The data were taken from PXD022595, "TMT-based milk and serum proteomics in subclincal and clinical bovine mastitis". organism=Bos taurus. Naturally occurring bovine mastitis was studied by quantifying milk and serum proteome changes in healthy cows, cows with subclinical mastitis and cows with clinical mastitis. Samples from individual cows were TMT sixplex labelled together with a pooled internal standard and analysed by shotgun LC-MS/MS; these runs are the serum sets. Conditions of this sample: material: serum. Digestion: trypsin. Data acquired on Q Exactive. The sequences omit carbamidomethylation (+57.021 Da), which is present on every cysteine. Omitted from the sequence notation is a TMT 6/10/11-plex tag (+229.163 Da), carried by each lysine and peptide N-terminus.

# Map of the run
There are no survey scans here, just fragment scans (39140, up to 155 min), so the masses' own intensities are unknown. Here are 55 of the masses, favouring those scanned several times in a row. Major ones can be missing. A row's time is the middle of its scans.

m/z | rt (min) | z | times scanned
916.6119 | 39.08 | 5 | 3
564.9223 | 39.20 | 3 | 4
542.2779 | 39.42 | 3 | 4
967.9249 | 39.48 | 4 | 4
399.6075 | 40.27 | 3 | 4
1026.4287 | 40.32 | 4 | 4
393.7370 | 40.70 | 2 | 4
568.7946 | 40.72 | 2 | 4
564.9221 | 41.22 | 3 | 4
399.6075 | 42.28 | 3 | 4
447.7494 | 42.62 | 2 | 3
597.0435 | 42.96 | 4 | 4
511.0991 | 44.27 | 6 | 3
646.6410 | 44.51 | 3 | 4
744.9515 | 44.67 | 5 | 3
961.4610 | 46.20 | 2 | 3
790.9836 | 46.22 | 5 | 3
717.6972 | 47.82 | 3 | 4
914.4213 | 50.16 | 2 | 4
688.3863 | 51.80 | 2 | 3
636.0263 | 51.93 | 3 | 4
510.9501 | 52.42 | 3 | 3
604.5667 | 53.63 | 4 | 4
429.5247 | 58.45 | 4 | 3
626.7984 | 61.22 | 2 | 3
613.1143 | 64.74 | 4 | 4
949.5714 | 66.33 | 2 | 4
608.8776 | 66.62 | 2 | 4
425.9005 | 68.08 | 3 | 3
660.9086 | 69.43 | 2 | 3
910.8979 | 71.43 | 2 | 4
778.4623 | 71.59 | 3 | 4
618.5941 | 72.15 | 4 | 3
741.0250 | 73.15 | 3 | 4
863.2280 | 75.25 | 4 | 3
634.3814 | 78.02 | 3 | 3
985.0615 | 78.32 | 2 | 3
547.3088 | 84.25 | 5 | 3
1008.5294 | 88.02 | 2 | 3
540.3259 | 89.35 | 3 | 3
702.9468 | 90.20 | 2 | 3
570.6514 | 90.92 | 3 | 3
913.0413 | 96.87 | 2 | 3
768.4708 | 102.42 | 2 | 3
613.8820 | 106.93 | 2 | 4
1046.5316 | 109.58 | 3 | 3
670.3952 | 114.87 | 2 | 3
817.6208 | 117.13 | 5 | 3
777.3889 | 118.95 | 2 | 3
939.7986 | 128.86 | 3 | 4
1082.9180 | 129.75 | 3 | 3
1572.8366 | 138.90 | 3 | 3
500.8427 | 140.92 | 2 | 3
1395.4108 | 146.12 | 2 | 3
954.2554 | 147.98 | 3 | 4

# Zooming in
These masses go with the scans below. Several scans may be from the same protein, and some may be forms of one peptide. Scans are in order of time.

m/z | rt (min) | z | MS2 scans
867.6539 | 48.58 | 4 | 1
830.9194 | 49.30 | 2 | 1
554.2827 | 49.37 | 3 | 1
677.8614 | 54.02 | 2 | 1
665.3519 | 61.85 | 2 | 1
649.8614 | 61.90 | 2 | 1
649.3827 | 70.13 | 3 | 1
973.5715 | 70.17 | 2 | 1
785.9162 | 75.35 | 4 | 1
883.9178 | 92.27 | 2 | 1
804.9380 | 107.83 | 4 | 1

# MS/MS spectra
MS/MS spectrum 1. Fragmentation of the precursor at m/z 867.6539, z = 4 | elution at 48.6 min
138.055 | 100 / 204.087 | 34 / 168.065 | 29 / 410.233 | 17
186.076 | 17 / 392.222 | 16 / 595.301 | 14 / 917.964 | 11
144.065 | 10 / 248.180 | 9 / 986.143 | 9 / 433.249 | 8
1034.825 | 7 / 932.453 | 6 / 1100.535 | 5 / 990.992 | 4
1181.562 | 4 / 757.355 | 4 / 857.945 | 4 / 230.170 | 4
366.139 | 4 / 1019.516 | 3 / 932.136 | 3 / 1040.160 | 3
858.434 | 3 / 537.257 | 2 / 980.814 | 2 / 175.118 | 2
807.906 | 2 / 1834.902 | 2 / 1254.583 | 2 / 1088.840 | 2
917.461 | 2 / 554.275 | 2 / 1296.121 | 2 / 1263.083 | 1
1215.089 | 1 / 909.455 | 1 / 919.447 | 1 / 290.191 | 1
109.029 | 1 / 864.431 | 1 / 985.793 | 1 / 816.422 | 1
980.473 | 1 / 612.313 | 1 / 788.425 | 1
Candidate: unknown

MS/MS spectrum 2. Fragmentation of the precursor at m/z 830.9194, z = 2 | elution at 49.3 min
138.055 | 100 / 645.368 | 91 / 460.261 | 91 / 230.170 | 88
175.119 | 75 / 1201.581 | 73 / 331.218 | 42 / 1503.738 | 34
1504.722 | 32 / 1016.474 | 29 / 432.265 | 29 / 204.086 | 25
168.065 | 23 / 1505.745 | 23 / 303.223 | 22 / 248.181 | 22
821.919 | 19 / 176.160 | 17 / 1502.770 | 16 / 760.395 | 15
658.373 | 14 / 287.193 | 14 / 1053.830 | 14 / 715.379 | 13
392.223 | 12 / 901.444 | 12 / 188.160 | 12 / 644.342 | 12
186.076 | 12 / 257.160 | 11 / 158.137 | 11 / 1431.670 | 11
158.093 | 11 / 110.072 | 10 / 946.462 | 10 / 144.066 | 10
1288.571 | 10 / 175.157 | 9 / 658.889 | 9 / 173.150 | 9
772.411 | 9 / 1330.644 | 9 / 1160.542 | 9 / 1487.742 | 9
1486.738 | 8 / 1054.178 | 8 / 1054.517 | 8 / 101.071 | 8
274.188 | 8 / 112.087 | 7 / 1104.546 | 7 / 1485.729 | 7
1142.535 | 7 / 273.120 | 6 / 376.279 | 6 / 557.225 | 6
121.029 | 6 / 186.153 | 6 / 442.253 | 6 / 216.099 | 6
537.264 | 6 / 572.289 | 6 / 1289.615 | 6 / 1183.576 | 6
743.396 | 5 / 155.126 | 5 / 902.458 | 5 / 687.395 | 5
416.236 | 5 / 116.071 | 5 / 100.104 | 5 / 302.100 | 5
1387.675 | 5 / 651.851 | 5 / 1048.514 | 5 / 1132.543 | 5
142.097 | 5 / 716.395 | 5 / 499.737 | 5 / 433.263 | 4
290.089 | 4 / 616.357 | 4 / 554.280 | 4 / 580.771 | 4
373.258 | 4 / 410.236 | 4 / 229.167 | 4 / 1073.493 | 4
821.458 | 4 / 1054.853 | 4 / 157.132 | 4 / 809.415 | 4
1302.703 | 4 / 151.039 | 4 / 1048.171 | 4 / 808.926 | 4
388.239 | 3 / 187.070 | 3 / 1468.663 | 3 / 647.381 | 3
Candidate: TEPSAGEDGSQVVR (99%)
From: Coagulation factor X (F10, P00743)
Interpreted peaks: 645.368 is y6 | 460.261 is b2 | 230.170 is cleaved tag | 175.119 is y1 | 1201.581 is y12 | 331.218 is b1 | 1016.474 is b8 | 432.265 is a2 | 303.223 is a1 | 821.919 is prec-H2O^2+ | 760.395 is y7 | 715.379 is b5 | 901.444 is b7 | 644.342 is b4 | 257.160 is y2-NH3 | 158.093 is y1-NH3 | 946.462 is y9 | 1288.571 is b11 | 772.411 is b6 | 1330.644 is y13 | 1160.542 is b10 | 1487.742 is b13 13C | 1486.738 is b13 | 101.071 is immonium Q | 274.188 is y2 | 112.087 is immonium R-NH3 | 1104.546 is y11 | 1142.535 is b10-H2O | 273.120 is internal GSQ | 442.253 is b2-H2O | 216.099 is internal SQ | 1183.576 is y12-H2O | 302.100 is internal GED | 1387.675 is b12 | 373.258 is y3 | 1073.493 is b9 | 187.070 is internal GE

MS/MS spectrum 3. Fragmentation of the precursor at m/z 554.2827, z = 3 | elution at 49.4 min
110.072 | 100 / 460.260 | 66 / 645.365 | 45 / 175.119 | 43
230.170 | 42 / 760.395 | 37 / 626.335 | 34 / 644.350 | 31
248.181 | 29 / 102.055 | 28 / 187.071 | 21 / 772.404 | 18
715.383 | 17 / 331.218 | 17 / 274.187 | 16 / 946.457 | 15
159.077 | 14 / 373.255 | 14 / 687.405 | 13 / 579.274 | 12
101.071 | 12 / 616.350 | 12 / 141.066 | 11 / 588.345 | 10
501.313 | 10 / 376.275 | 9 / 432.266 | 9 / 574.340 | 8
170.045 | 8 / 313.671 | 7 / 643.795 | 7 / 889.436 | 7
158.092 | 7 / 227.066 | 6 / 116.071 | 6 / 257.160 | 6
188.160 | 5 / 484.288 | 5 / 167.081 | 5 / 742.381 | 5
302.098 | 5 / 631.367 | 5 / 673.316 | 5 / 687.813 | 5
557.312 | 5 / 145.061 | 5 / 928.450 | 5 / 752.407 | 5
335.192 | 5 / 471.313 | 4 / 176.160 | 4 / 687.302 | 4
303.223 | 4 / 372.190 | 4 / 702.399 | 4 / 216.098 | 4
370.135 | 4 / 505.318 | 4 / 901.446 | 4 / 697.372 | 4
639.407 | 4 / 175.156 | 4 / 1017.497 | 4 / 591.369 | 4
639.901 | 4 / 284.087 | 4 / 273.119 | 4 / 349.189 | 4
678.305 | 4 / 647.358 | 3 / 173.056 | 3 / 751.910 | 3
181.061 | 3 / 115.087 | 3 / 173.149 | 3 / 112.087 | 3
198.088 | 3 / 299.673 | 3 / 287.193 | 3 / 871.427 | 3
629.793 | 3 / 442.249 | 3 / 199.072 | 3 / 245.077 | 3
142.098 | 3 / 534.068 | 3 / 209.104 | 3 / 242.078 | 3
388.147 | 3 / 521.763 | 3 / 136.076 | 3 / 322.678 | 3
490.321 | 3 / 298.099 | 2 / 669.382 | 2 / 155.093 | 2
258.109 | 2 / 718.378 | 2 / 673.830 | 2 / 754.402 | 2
The same neutral mass as scan 2, in a different charge state and at about the same time. The peaks in common include scan 2's b6, b7, y1, y2, y3, y6, y7 and y9.
Candidate: TEPSAGEDGSQVVR (99%)
From: Coagulation factor X (F10, P00743)
Interpreted peaks: 460.260 is b2 | 645.365 is y6 | 175.119 is y1 | 230.170 is cleaved tag | 760.395 is y7 | 626.335 is b4-H2O | 644.350 is b4 | 102.055 is immonium E | 187.071 is internal GE | 772.404 is b6 | 715.383 is b5 | 331.218 is b1 | 274.187 is y2 | 946.457 is y9 | 159.077 is internal SA | 373.255 is y3 | 101.071 is immonium Q | 616.350 is a4 | 141.066 is internal SA-H2O | 588.345 is y5 | 501.313 is y4 | 432.266 is a2 | 889.436 is y8 | 158.092 is y1-NH3 | 227.066 is internal ED-H2O | 257.160 is y2-NH3 | 484.288 is y4-NH3 | 742.381 is y7-H2O | 302.098 is internal GED | 557.312 is b3 | 145.061 is internal GS | 928.450 is y9-H2O | 303.223 is a1 | 372.190 is y7-NH3^2+ | 216.098 is internal SQ | 901.446 is b7 | 697.372 is b5-H2O | 1017.497 is y10 | 284.087 is internal GED-H2O | 273.119 is internal GSQ | 173.056 is internal DG | 112.087 is immonium R-NH3 | 198.088 is internal SQ-H2O | 871.427 is y8-H2O | 442.249 is b2-H2O | 245.077 is internal ED | 388.147 is internal DGSQ | 258.109 is internal AGE

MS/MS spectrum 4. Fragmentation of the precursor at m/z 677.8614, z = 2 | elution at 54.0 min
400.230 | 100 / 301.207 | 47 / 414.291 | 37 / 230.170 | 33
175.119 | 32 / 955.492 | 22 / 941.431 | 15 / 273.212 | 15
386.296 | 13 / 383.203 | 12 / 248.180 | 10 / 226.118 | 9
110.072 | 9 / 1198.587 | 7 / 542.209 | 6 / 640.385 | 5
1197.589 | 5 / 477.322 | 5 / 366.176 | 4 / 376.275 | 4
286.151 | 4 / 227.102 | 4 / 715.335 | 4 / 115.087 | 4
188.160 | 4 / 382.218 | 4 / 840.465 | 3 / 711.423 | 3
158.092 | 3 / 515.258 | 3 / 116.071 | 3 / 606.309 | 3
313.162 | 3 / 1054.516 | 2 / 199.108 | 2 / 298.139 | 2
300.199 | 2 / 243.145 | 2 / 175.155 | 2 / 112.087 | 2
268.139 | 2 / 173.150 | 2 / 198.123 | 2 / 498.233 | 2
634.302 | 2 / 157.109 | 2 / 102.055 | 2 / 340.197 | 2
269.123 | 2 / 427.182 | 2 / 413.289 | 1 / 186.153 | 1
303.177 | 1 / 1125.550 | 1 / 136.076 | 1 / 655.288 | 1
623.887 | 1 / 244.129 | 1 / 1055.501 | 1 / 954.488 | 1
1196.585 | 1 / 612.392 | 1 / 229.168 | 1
Candidate: AIPEAEDPQR (99%)
From: Inhibitor of carbonic anhydrase (INHCA, A0A3Q1MUV9)
Interpreted peaks: 400.230 is y3 | 301.207 is b1 | 414.291 is b2 | 230.170 is cleaved tag | 175.119 is y1 | 955.492 is b7 | 941.431 is y8 | 273.212 is a1 | 386.296 is a2 | 383.203 is y3-NH3 | 226.118 is internal PQ | 542.209 is internal PEAED | 640.385 is b4 | 286.151 is y2-NH3 | 227.102 is internal PE | 715.335 is y6 | 382.218 is y3-H2O | 840.465 is b6 | 711.423 is b5 | 158.092 is y1-NH3 | 515.258 is y4 | 1054.516 is y9 | 199.108 is internal PE-CO | 298.139 is internal PEA | 112.087 is immonium R-NH3 | 198.123 is internal PQ-CO | 498.233 is y4-NH3 | 157.109 is y1-H2O | 102.055 is immonium E | 427.182 is internal PEAE | 303.177 is y2 | 612.392 is a4

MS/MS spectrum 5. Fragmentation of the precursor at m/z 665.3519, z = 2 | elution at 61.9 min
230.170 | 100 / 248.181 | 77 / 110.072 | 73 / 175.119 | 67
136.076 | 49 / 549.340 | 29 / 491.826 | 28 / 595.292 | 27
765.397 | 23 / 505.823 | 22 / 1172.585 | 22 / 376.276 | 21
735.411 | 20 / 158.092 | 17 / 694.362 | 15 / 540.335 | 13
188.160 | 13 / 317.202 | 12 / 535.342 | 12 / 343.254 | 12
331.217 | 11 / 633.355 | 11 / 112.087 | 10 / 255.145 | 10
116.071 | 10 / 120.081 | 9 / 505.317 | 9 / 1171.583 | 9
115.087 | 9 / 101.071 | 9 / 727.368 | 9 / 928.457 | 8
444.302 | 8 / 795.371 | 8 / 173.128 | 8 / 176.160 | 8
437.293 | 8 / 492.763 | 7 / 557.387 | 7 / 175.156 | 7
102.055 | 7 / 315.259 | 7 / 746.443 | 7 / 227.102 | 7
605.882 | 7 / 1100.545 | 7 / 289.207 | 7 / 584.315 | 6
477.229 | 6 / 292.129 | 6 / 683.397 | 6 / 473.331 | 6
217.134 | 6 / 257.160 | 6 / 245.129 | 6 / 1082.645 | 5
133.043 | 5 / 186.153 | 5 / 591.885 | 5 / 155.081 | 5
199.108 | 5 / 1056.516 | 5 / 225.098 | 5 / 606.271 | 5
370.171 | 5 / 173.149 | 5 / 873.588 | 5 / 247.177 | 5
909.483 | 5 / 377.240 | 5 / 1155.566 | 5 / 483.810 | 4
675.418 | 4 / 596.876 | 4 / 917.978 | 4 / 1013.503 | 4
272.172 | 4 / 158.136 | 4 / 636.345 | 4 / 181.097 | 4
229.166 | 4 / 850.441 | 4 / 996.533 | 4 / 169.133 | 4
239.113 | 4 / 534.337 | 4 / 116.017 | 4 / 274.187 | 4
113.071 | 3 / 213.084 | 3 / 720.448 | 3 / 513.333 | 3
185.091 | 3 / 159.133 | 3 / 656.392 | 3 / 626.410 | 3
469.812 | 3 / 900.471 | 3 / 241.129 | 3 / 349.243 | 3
Candidate: SYDVAYQVR (99%)
From: Alpha-amylase (AMY2A, Q3MHH8)
Interpreted peaks: 230.170 is cleaved tag | 175.119 is y1 | 136.076 is immonium Y | 595.292 is b3 | 765.397 is b5 | 735.411 is y6 | 158.092 is y1-NH3 | 694.362 is b4 | 317.202 is b1 | 112.087 is immonium R-NH3 | 101.071 is immonium Q | 928.457 is b6 | 289.207 is a1 | 257.160 is y2-NH3 | 1056.516 is b7 | 1013.503 is y8 | 636.345 is y5 | 850.441 is y7 | 274.187 is y2 | 900.471 is a6

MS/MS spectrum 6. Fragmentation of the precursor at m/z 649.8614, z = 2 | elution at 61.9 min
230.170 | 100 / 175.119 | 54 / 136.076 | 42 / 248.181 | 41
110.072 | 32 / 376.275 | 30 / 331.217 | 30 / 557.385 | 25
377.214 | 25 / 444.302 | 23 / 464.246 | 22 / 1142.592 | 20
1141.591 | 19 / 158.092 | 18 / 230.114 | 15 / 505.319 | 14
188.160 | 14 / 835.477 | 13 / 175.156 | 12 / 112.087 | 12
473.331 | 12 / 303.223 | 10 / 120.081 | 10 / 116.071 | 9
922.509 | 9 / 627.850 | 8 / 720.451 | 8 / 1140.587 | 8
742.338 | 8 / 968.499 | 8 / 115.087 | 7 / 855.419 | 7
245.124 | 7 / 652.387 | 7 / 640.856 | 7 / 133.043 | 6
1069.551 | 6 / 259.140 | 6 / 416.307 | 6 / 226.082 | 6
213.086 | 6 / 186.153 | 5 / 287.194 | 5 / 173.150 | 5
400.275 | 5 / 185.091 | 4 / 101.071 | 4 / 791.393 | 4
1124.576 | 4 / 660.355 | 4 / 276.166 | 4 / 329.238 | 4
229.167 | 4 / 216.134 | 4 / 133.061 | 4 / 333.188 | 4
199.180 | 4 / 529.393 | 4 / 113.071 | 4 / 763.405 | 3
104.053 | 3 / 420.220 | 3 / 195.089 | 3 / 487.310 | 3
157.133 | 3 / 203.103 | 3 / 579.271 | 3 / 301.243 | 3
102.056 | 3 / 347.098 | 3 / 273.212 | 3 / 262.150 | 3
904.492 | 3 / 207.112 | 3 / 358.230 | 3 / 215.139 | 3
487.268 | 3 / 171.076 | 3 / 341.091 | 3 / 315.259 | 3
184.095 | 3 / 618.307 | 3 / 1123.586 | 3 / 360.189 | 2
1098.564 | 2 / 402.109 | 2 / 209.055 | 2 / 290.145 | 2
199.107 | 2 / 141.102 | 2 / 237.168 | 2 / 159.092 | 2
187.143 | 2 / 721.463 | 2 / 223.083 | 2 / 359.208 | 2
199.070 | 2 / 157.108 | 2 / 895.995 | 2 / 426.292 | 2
Candidate: TLIYSDTTR (75%)
Interpreted peaks: 230.170 is cleaved tag | 175.119 is y1 | 136.076 is immonium Y | 331.217 is b1 | 557.385 is b3 | 377.214 is y3 | 444.302 is b2 | 158.092 is y1-NH3 | 112.087 is immonium R-NH3 | 303.223 is a1 | 922.509 is b6 | 720.451 is b4 | 742.338 is y6 | 968.499 is y8 | 855.419 is y7 | 640.856 is prec-H2O^2+ | 259.140 is y2-NH3 | 416.307 is a2 | 276.166 is y2 | 529.393 is a3 | 579.271 is y5 | 904.492 is b6-H2O | 360.189 is y3-NH3 | 359.208 is y3-H2O | 157.108 is y1-H2O | 426.292 is b2-H2O

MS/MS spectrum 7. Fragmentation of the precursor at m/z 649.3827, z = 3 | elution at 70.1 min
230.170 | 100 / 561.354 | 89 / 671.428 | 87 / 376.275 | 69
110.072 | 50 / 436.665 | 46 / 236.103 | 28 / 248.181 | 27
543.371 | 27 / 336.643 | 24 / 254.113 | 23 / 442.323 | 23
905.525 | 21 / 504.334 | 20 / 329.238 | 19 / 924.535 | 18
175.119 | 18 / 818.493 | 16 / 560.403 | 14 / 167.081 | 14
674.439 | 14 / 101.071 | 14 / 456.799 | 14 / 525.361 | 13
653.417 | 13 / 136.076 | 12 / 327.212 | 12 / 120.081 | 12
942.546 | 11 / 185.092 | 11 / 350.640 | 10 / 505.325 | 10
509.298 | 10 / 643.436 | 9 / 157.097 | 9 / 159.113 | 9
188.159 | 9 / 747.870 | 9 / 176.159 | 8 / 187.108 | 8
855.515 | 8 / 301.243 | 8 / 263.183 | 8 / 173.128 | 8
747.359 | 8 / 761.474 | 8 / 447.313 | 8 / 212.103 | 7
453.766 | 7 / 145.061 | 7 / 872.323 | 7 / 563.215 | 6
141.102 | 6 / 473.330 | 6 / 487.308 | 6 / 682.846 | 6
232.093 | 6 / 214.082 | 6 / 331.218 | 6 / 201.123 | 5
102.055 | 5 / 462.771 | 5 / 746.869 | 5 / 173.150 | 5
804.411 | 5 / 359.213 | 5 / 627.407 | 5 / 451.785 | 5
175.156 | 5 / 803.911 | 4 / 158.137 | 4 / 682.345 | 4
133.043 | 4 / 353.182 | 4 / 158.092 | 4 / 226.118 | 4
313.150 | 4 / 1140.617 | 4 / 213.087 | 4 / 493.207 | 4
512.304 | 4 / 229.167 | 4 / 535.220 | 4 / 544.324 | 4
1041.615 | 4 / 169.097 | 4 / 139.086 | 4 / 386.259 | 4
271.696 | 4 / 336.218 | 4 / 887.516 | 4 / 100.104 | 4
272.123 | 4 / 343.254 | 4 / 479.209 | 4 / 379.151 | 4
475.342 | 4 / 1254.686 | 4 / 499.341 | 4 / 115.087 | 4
Candidate: VLTQPSSVSGSLGQK (99%)
From: a variant or close relative of Ig lamda chain variable region (A0A6B9SBQ0)
Interpreted peaks: 230.170 is cleaved tag | 561.354 is y3 | 671.428 is b4 | 376.275 is y1 | 543.371 is b3 | 254.113 is internal PSS-H2O | 442.323 is b2 | 905.525 is y7 | 504.334 is y2 | 329.238 is b1 | 924.535 is b7-H2O | 818.493 is y6 | 674.439 is y4 | 101.071 is immonium Q | 525.361 is b3-H2O | 653.417 is b4-H2O | 942.546 is b7 | 643.436 is a4 | 855.515 is b6 | 301.243 is a1 | 761.474 is y5 | 487.308 is y2-NH3 | 232.093 is internal SGS | 214.082 is internal SGS-H2O | 313.150 is internal QPS | 544.324 is y3-NH3 | 1041.615 is b8 | 887.516 is y7-H2O | 272.123 is internal PSS | 1254.686 is b11-H2O

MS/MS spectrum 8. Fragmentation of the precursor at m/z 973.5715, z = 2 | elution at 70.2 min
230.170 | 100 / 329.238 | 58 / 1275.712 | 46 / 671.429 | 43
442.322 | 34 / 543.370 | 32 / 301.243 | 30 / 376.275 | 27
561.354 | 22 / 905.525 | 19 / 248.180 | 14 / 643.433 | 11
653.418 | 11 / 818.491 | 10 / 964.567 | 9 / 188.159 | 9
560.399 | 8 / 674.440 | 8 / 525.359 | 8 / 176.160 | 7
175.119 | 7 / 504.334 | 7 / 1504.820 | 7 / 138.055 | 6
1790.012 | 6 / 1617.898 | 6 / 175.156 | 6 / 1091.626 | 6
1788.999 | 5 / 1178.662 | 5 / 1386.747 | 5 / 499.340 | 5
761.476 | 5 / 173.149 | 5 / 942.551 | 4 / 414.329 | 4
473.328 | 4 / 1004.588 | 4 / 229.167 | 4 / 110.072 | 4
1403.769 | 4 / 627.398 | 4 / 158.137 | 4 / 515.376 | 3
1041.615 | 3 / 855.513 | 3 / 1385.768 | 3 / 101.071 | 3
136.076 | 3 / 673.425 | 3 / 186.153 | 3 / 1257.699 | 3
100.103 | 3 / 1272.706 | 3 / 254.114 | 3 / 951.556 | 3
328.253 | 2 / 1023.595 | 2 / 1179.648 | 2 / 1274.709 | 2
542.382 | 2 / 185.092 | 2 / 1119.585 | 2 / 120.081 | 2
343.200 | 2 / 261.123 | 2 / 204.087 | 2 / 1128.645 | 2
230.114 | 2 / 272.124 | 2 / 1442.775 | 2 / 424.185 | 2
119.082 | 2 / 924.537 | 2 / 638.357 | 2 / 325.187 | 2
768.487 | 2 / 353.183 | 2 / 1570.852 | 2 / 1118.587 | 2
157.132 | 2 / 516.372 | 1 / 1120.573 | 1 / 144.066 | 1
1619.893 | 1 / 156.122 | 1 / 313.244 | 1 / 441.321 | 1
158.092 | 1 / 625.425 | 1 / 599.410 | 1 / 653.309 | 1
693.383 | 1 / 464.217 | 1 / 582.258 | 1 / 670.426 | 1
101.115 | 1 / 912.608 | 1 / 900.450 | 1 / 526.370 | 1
The same neutral mass as scan 7, in a different charge state and at about the same time. The peaks in common include that scan's b8, y1, y2, y3, y4, y5, y6 and y7.
Candidate: VLTQPSSVSGSLGQK (99%)
From: a variant or close relative of Ig lamda chain variable region (A0A6B9SBQ0)
Interpreted peaks: 230.170 is cleaved tag | 329.238 is b1 | 1275.712 is y11 | 671.429 is b4 | 442.322 is b2 | 543.370 is b3 | 301.243 is a1 | 376.275 is y1 | 561.354 is y3 | 905.525 is y7 | 643.433 is a4 | 653.418 is b4-H2O | 818.491 is y6 | 964.567 is prec-H2O^2+ | 674.440 is y4 | 525.359 is b3-H2O | 504.334 is y2 | 1504.820 is y13 | 1617.898 is y14 | 1091.626 is y9 | 1178.662 is y10 | 1386.747 is y12-NH3 | 761.476 is y5 | 942.551 is b7 | 414.329 is a2 | 1004.588 is y8 | 1403.769 is y12 | 515.376 is a3 | 1041.615 is b8 | 855.513 is b6 | 101.071 is immonium Q | 1257.699 is y11-H2O | 1272.706 is b11 | 254.114 is internal PSS-H2O | 1023.595 is b8-H2O | 185.092 is internal PS | 343.200 is internal LTQ | 1128.645 is b9 | 230.114 is internal TQ | 272.124 is internal PSS | 924.537 is b7-H2O | 638.357 is y11^2+ | 325.187 is internal LTQ-H2O | 768.487 is b5 | 1570.852 is b14 | 693.383 is y12-H2O^2+

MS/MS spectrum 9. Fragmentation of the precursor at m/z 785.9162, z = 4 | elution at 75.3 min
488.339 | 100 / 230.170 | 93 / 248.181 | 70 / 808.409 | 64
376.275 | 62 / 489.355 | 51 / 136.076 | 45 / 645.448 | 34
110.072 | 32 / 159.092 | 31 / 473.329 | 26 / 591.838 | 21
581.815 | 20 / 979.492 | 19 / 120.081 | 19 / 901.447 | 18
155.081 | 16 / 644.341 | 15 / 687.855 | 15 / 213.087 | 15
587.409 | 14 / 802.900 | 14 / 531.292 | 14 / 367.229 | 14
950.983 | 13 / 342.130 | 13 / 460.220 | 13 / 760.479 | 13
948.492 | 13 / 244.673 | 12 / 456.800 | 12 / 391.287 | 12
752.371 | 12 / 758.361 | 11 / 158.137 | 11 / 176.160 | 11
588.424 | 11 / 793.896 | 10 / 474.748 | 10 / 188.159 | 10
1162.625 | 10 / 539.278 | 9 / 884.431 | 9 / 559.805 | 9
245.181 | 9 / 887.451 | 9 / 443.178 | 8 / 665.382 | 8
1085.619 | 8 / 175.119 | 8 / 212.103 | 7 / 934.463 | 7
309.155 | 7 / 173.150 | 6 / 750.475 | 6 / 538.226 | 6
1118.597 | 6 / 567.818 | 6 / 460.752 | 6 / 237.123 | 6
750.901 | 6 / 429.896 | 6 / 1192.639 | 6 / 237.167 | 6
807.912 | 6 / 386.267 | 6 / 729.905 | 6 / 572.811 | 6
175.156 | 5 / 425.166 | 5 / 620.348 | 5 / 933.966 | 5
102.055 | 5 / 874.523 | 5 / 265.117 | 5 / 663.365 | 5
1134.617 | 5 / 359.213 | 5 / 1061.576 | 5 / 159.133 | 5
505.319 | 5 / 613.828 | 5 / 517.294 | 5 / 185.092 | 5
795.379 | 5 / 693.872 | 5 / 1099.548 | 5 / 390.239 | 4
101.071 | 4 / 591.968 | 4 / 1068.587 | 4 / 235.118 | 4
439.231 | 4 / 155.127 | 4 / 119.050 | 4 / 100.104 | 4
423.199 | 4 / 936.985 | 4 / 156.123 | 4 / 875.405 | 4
Candidate: HFEDGKDVNDWVGPPNNN[+0.9840]GVIK at M+1 (90%)
From: Alpha-amylase (AMY2A, Q3MHH8)
Interpreted peaks: 230.170 is cleaved tag | 808.409 is b10^2+ | 376.275 is y1 | 489.355 is y2 | 645.448 is y4 | 110.072 is immonium H | 159.092 is immonium W | 591.838 is y9^2+ | 979.492 is b13^2+ | 120.081 is immonium F | 901.447 is b11^2+ | 644.341 is b7^2+ | 367.229 is b1 | 950.983 is b12^2+ | 760.479 is y5 | 758.361 is b4 | 588.424 is y3 | 539.278 is b10^3+ | 884.431 is b20^3+ | 245.181 is y2^2+ | 1085.619 is y8 | 309.155 is internal PPN | 538.226 is internal PPNNN[+0.9840] | 750.901 is b9^2+ | 429.896 is b7^3+ | 620.348 is y10^2+ | 102.055 is immonium E | 874.523 is y6 | 693.872 is b8^2+ | 1068.587 is y8-NH3 | 423.199 is internal PPNN

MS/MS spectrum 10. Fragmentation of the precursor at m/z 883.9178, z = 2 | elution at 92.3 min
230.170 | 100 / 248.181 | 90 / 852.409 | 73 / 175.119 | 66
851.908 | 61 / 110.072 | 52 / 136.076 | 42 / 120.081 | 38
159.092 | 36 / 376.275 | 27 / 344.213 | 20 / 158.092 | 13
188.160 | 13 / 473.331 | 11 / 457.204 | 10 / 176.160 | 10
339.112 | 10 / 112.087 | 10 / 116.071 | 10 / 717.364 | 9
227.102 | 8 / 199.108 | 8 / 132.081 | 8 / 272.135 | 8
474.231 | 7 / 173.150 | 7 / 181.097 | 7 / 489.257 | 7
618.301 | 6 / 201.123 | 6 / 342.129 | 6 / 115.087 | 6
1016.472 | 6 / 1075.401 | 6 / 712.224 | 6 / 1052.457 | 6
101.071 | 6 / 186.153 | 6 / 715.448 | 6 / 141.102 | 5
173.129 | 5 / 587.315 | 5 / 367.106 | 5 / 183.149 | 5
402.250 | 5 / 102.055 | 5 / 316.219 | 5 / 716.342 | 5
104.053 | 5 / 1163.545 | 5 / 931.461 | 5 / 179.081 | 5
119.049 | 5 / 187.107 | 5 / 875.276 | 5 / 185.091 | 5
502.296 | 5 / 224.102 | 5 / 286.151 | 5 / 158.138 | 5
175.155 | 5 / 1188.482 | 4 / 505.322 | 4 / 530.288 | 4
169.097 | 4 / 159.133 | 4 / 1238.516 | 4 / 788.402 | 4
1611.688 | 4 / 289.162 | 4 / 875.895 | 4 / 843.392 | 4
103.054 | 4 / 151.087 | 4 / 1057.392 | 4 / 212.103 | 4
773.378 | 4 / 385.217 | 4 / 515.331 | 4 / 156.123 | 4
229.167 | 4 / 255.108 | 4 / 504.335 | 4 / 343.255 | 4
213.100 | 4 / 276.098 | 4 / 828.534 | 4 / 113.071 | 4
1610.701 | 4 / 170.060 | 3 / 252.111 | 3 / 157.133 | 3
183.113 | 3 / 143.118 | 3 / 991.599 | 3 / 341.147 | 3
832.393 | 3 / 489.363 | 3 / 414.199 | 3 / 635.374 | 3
Candidate: NWGEGWGFMPSNR (99%)
From: a variant or close relative of Alpha-amylase (AMY2A, Q3MHH8)
Interpreted peaks: 230.170 is cleaved tag | 175.119 is y1 | 120.081 is immonium F | 159.092 is immonium W | 344.213 is b1 | 158.092 is y1-NH3 | 112.087 is immonium R-NH3 | 272.135 is y2-NH3 | 1016.472 is b7 | 587.315 is b3 | 102.055 is immonium E | 316.219 is a1 | 104.053 is immonium M | 1163.545 is b8 | 502.296 is a2 | 530.288 is b2 | 289.162 is y2 | 773.378 is b5

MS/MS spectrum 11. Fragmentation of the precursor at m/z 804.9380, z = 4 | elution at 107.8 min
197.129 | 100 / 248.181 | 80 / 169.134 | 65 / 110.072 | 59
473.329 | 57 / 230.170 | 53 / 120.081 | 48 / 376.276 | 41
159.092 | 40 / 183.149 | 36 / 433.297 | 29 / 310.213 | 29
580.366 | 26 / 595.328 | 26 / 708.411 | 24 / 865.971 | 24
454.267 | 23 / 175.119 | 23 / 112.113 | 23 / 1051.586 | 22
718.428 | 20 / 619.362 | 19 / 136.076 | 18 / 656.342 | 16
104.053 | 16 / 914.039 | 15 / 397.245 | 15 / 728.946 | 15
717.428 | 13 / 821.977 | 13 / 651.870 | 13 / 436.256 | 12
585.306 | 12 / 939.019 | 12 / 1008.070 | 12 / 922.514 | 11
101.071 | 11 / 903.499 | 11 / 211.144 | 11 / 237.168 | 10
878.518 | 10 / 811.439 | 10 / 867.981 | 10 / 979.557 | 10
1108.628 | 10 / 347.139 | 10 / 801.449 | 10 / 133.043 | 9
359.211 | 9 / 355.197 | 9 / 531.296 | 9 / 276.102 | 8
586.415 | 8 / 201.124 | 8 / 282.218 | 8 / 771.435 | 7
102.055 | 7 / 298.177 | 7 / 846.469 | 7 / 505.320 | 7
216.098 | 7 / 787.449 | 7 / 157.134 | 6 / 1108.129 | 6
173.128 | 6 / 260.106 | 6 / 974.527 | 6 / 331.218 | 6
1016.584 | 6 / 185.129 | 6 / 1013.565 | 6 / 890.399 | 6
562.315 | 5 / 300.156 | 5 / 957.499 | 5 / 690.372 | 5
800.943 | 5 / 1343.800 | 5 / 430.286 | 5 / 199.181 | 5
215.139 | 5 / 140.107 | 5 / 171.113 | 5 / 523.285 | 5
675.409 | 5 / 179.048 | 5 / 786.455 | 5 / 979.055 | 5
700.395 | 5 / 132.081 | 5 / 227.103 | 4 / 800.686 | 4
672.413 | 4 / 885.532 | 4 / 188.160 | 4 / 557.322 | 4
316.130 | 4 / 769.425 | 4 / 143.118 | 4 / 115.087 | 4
Candidate: SVDGKEDLIWELLSQAQEHFGK (90%)
From: Inhibitor of carbonic anhydrase (INHCA, A0A3Q1MUV9)
Interpreted peaks: 110.072 is immonium H | 230.170 is cleaved tag | 120.081 is immonium F | 376.276 is y1 | 159.092 is immonium W | 433.297 is y2 | 580.366 is y3 | 595.328 is b7^2+ | 708.411 is b9^2+ | 865.971 is b11^2+ | 717.428 is y4 | 651.870 is b8^2+ | 922.514 is b12^2+ | 101.071 is immonium Q | 979.557 is b13^2+ 13C | 801.449 is b10^2+ | 531.296 is b3 | 102.055 is immonium E | 846.469 is y5 | 974.527 is y6 | 1013.565 is b14-H2O^2+ | 957.499 is y6-NH3 | 800.943 is prec-NH3^4+ 13C | 523.285 is y7^2+ | 979.055 is b13^2+ | 700.395 is y4-NH3 | 800.686 is prec-NH3^4+

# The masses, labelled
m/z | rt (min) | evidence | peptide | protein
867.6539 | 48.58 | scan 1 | unassigned | -
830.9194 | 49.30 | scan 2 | TEPSAGEDGSQVVR | F10
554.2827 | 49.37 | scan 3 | TEPSAGEDGSQVVR | F10
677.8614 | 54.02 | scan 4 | AIPEAEDPQR | INHCA
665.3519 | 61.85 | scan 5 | SYDVAYQVR | AMY2A
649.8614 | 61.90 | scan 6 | TLIYSDTTR (uncertain) | -
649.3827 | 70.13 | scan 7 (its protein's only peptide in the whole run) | VLTQPSSVSGSLGQK | a variant or close relative of Ig lamda chain variable region (A0A6B9SBQ0) (rests on one peptide)
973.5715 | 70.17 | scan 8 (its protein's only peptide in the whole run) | VLTQPSSVSGSLGQK | a variant or close relative of Ig lamda chain variable region (A0A6B9SBQ0) (rests on one peptide)
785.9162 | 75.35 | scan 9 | HFEDGKDVNDWVGPPNNN[+0.9840]GVIK at M+1 | AMY2A
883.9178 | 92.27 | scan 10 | NWGEGWGFMPSNR | a variant or close relative of AMY2A
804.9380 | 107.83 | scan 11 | SVDGKEDLIWELLSQAQEHFGK | INHCA

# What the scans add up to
- Scans 4 and 11: 2 peptides of Inhibitor of carbonic anhydrase (INHCA, A0A3Q1MUV9). These scans cover residues 279-300 and 353-362 of its 708 residues.
- Scans 5, 9 and 10: 3 peptides of Alpha-amylase (AMY2A, Q3MHH8) or of its close relatives.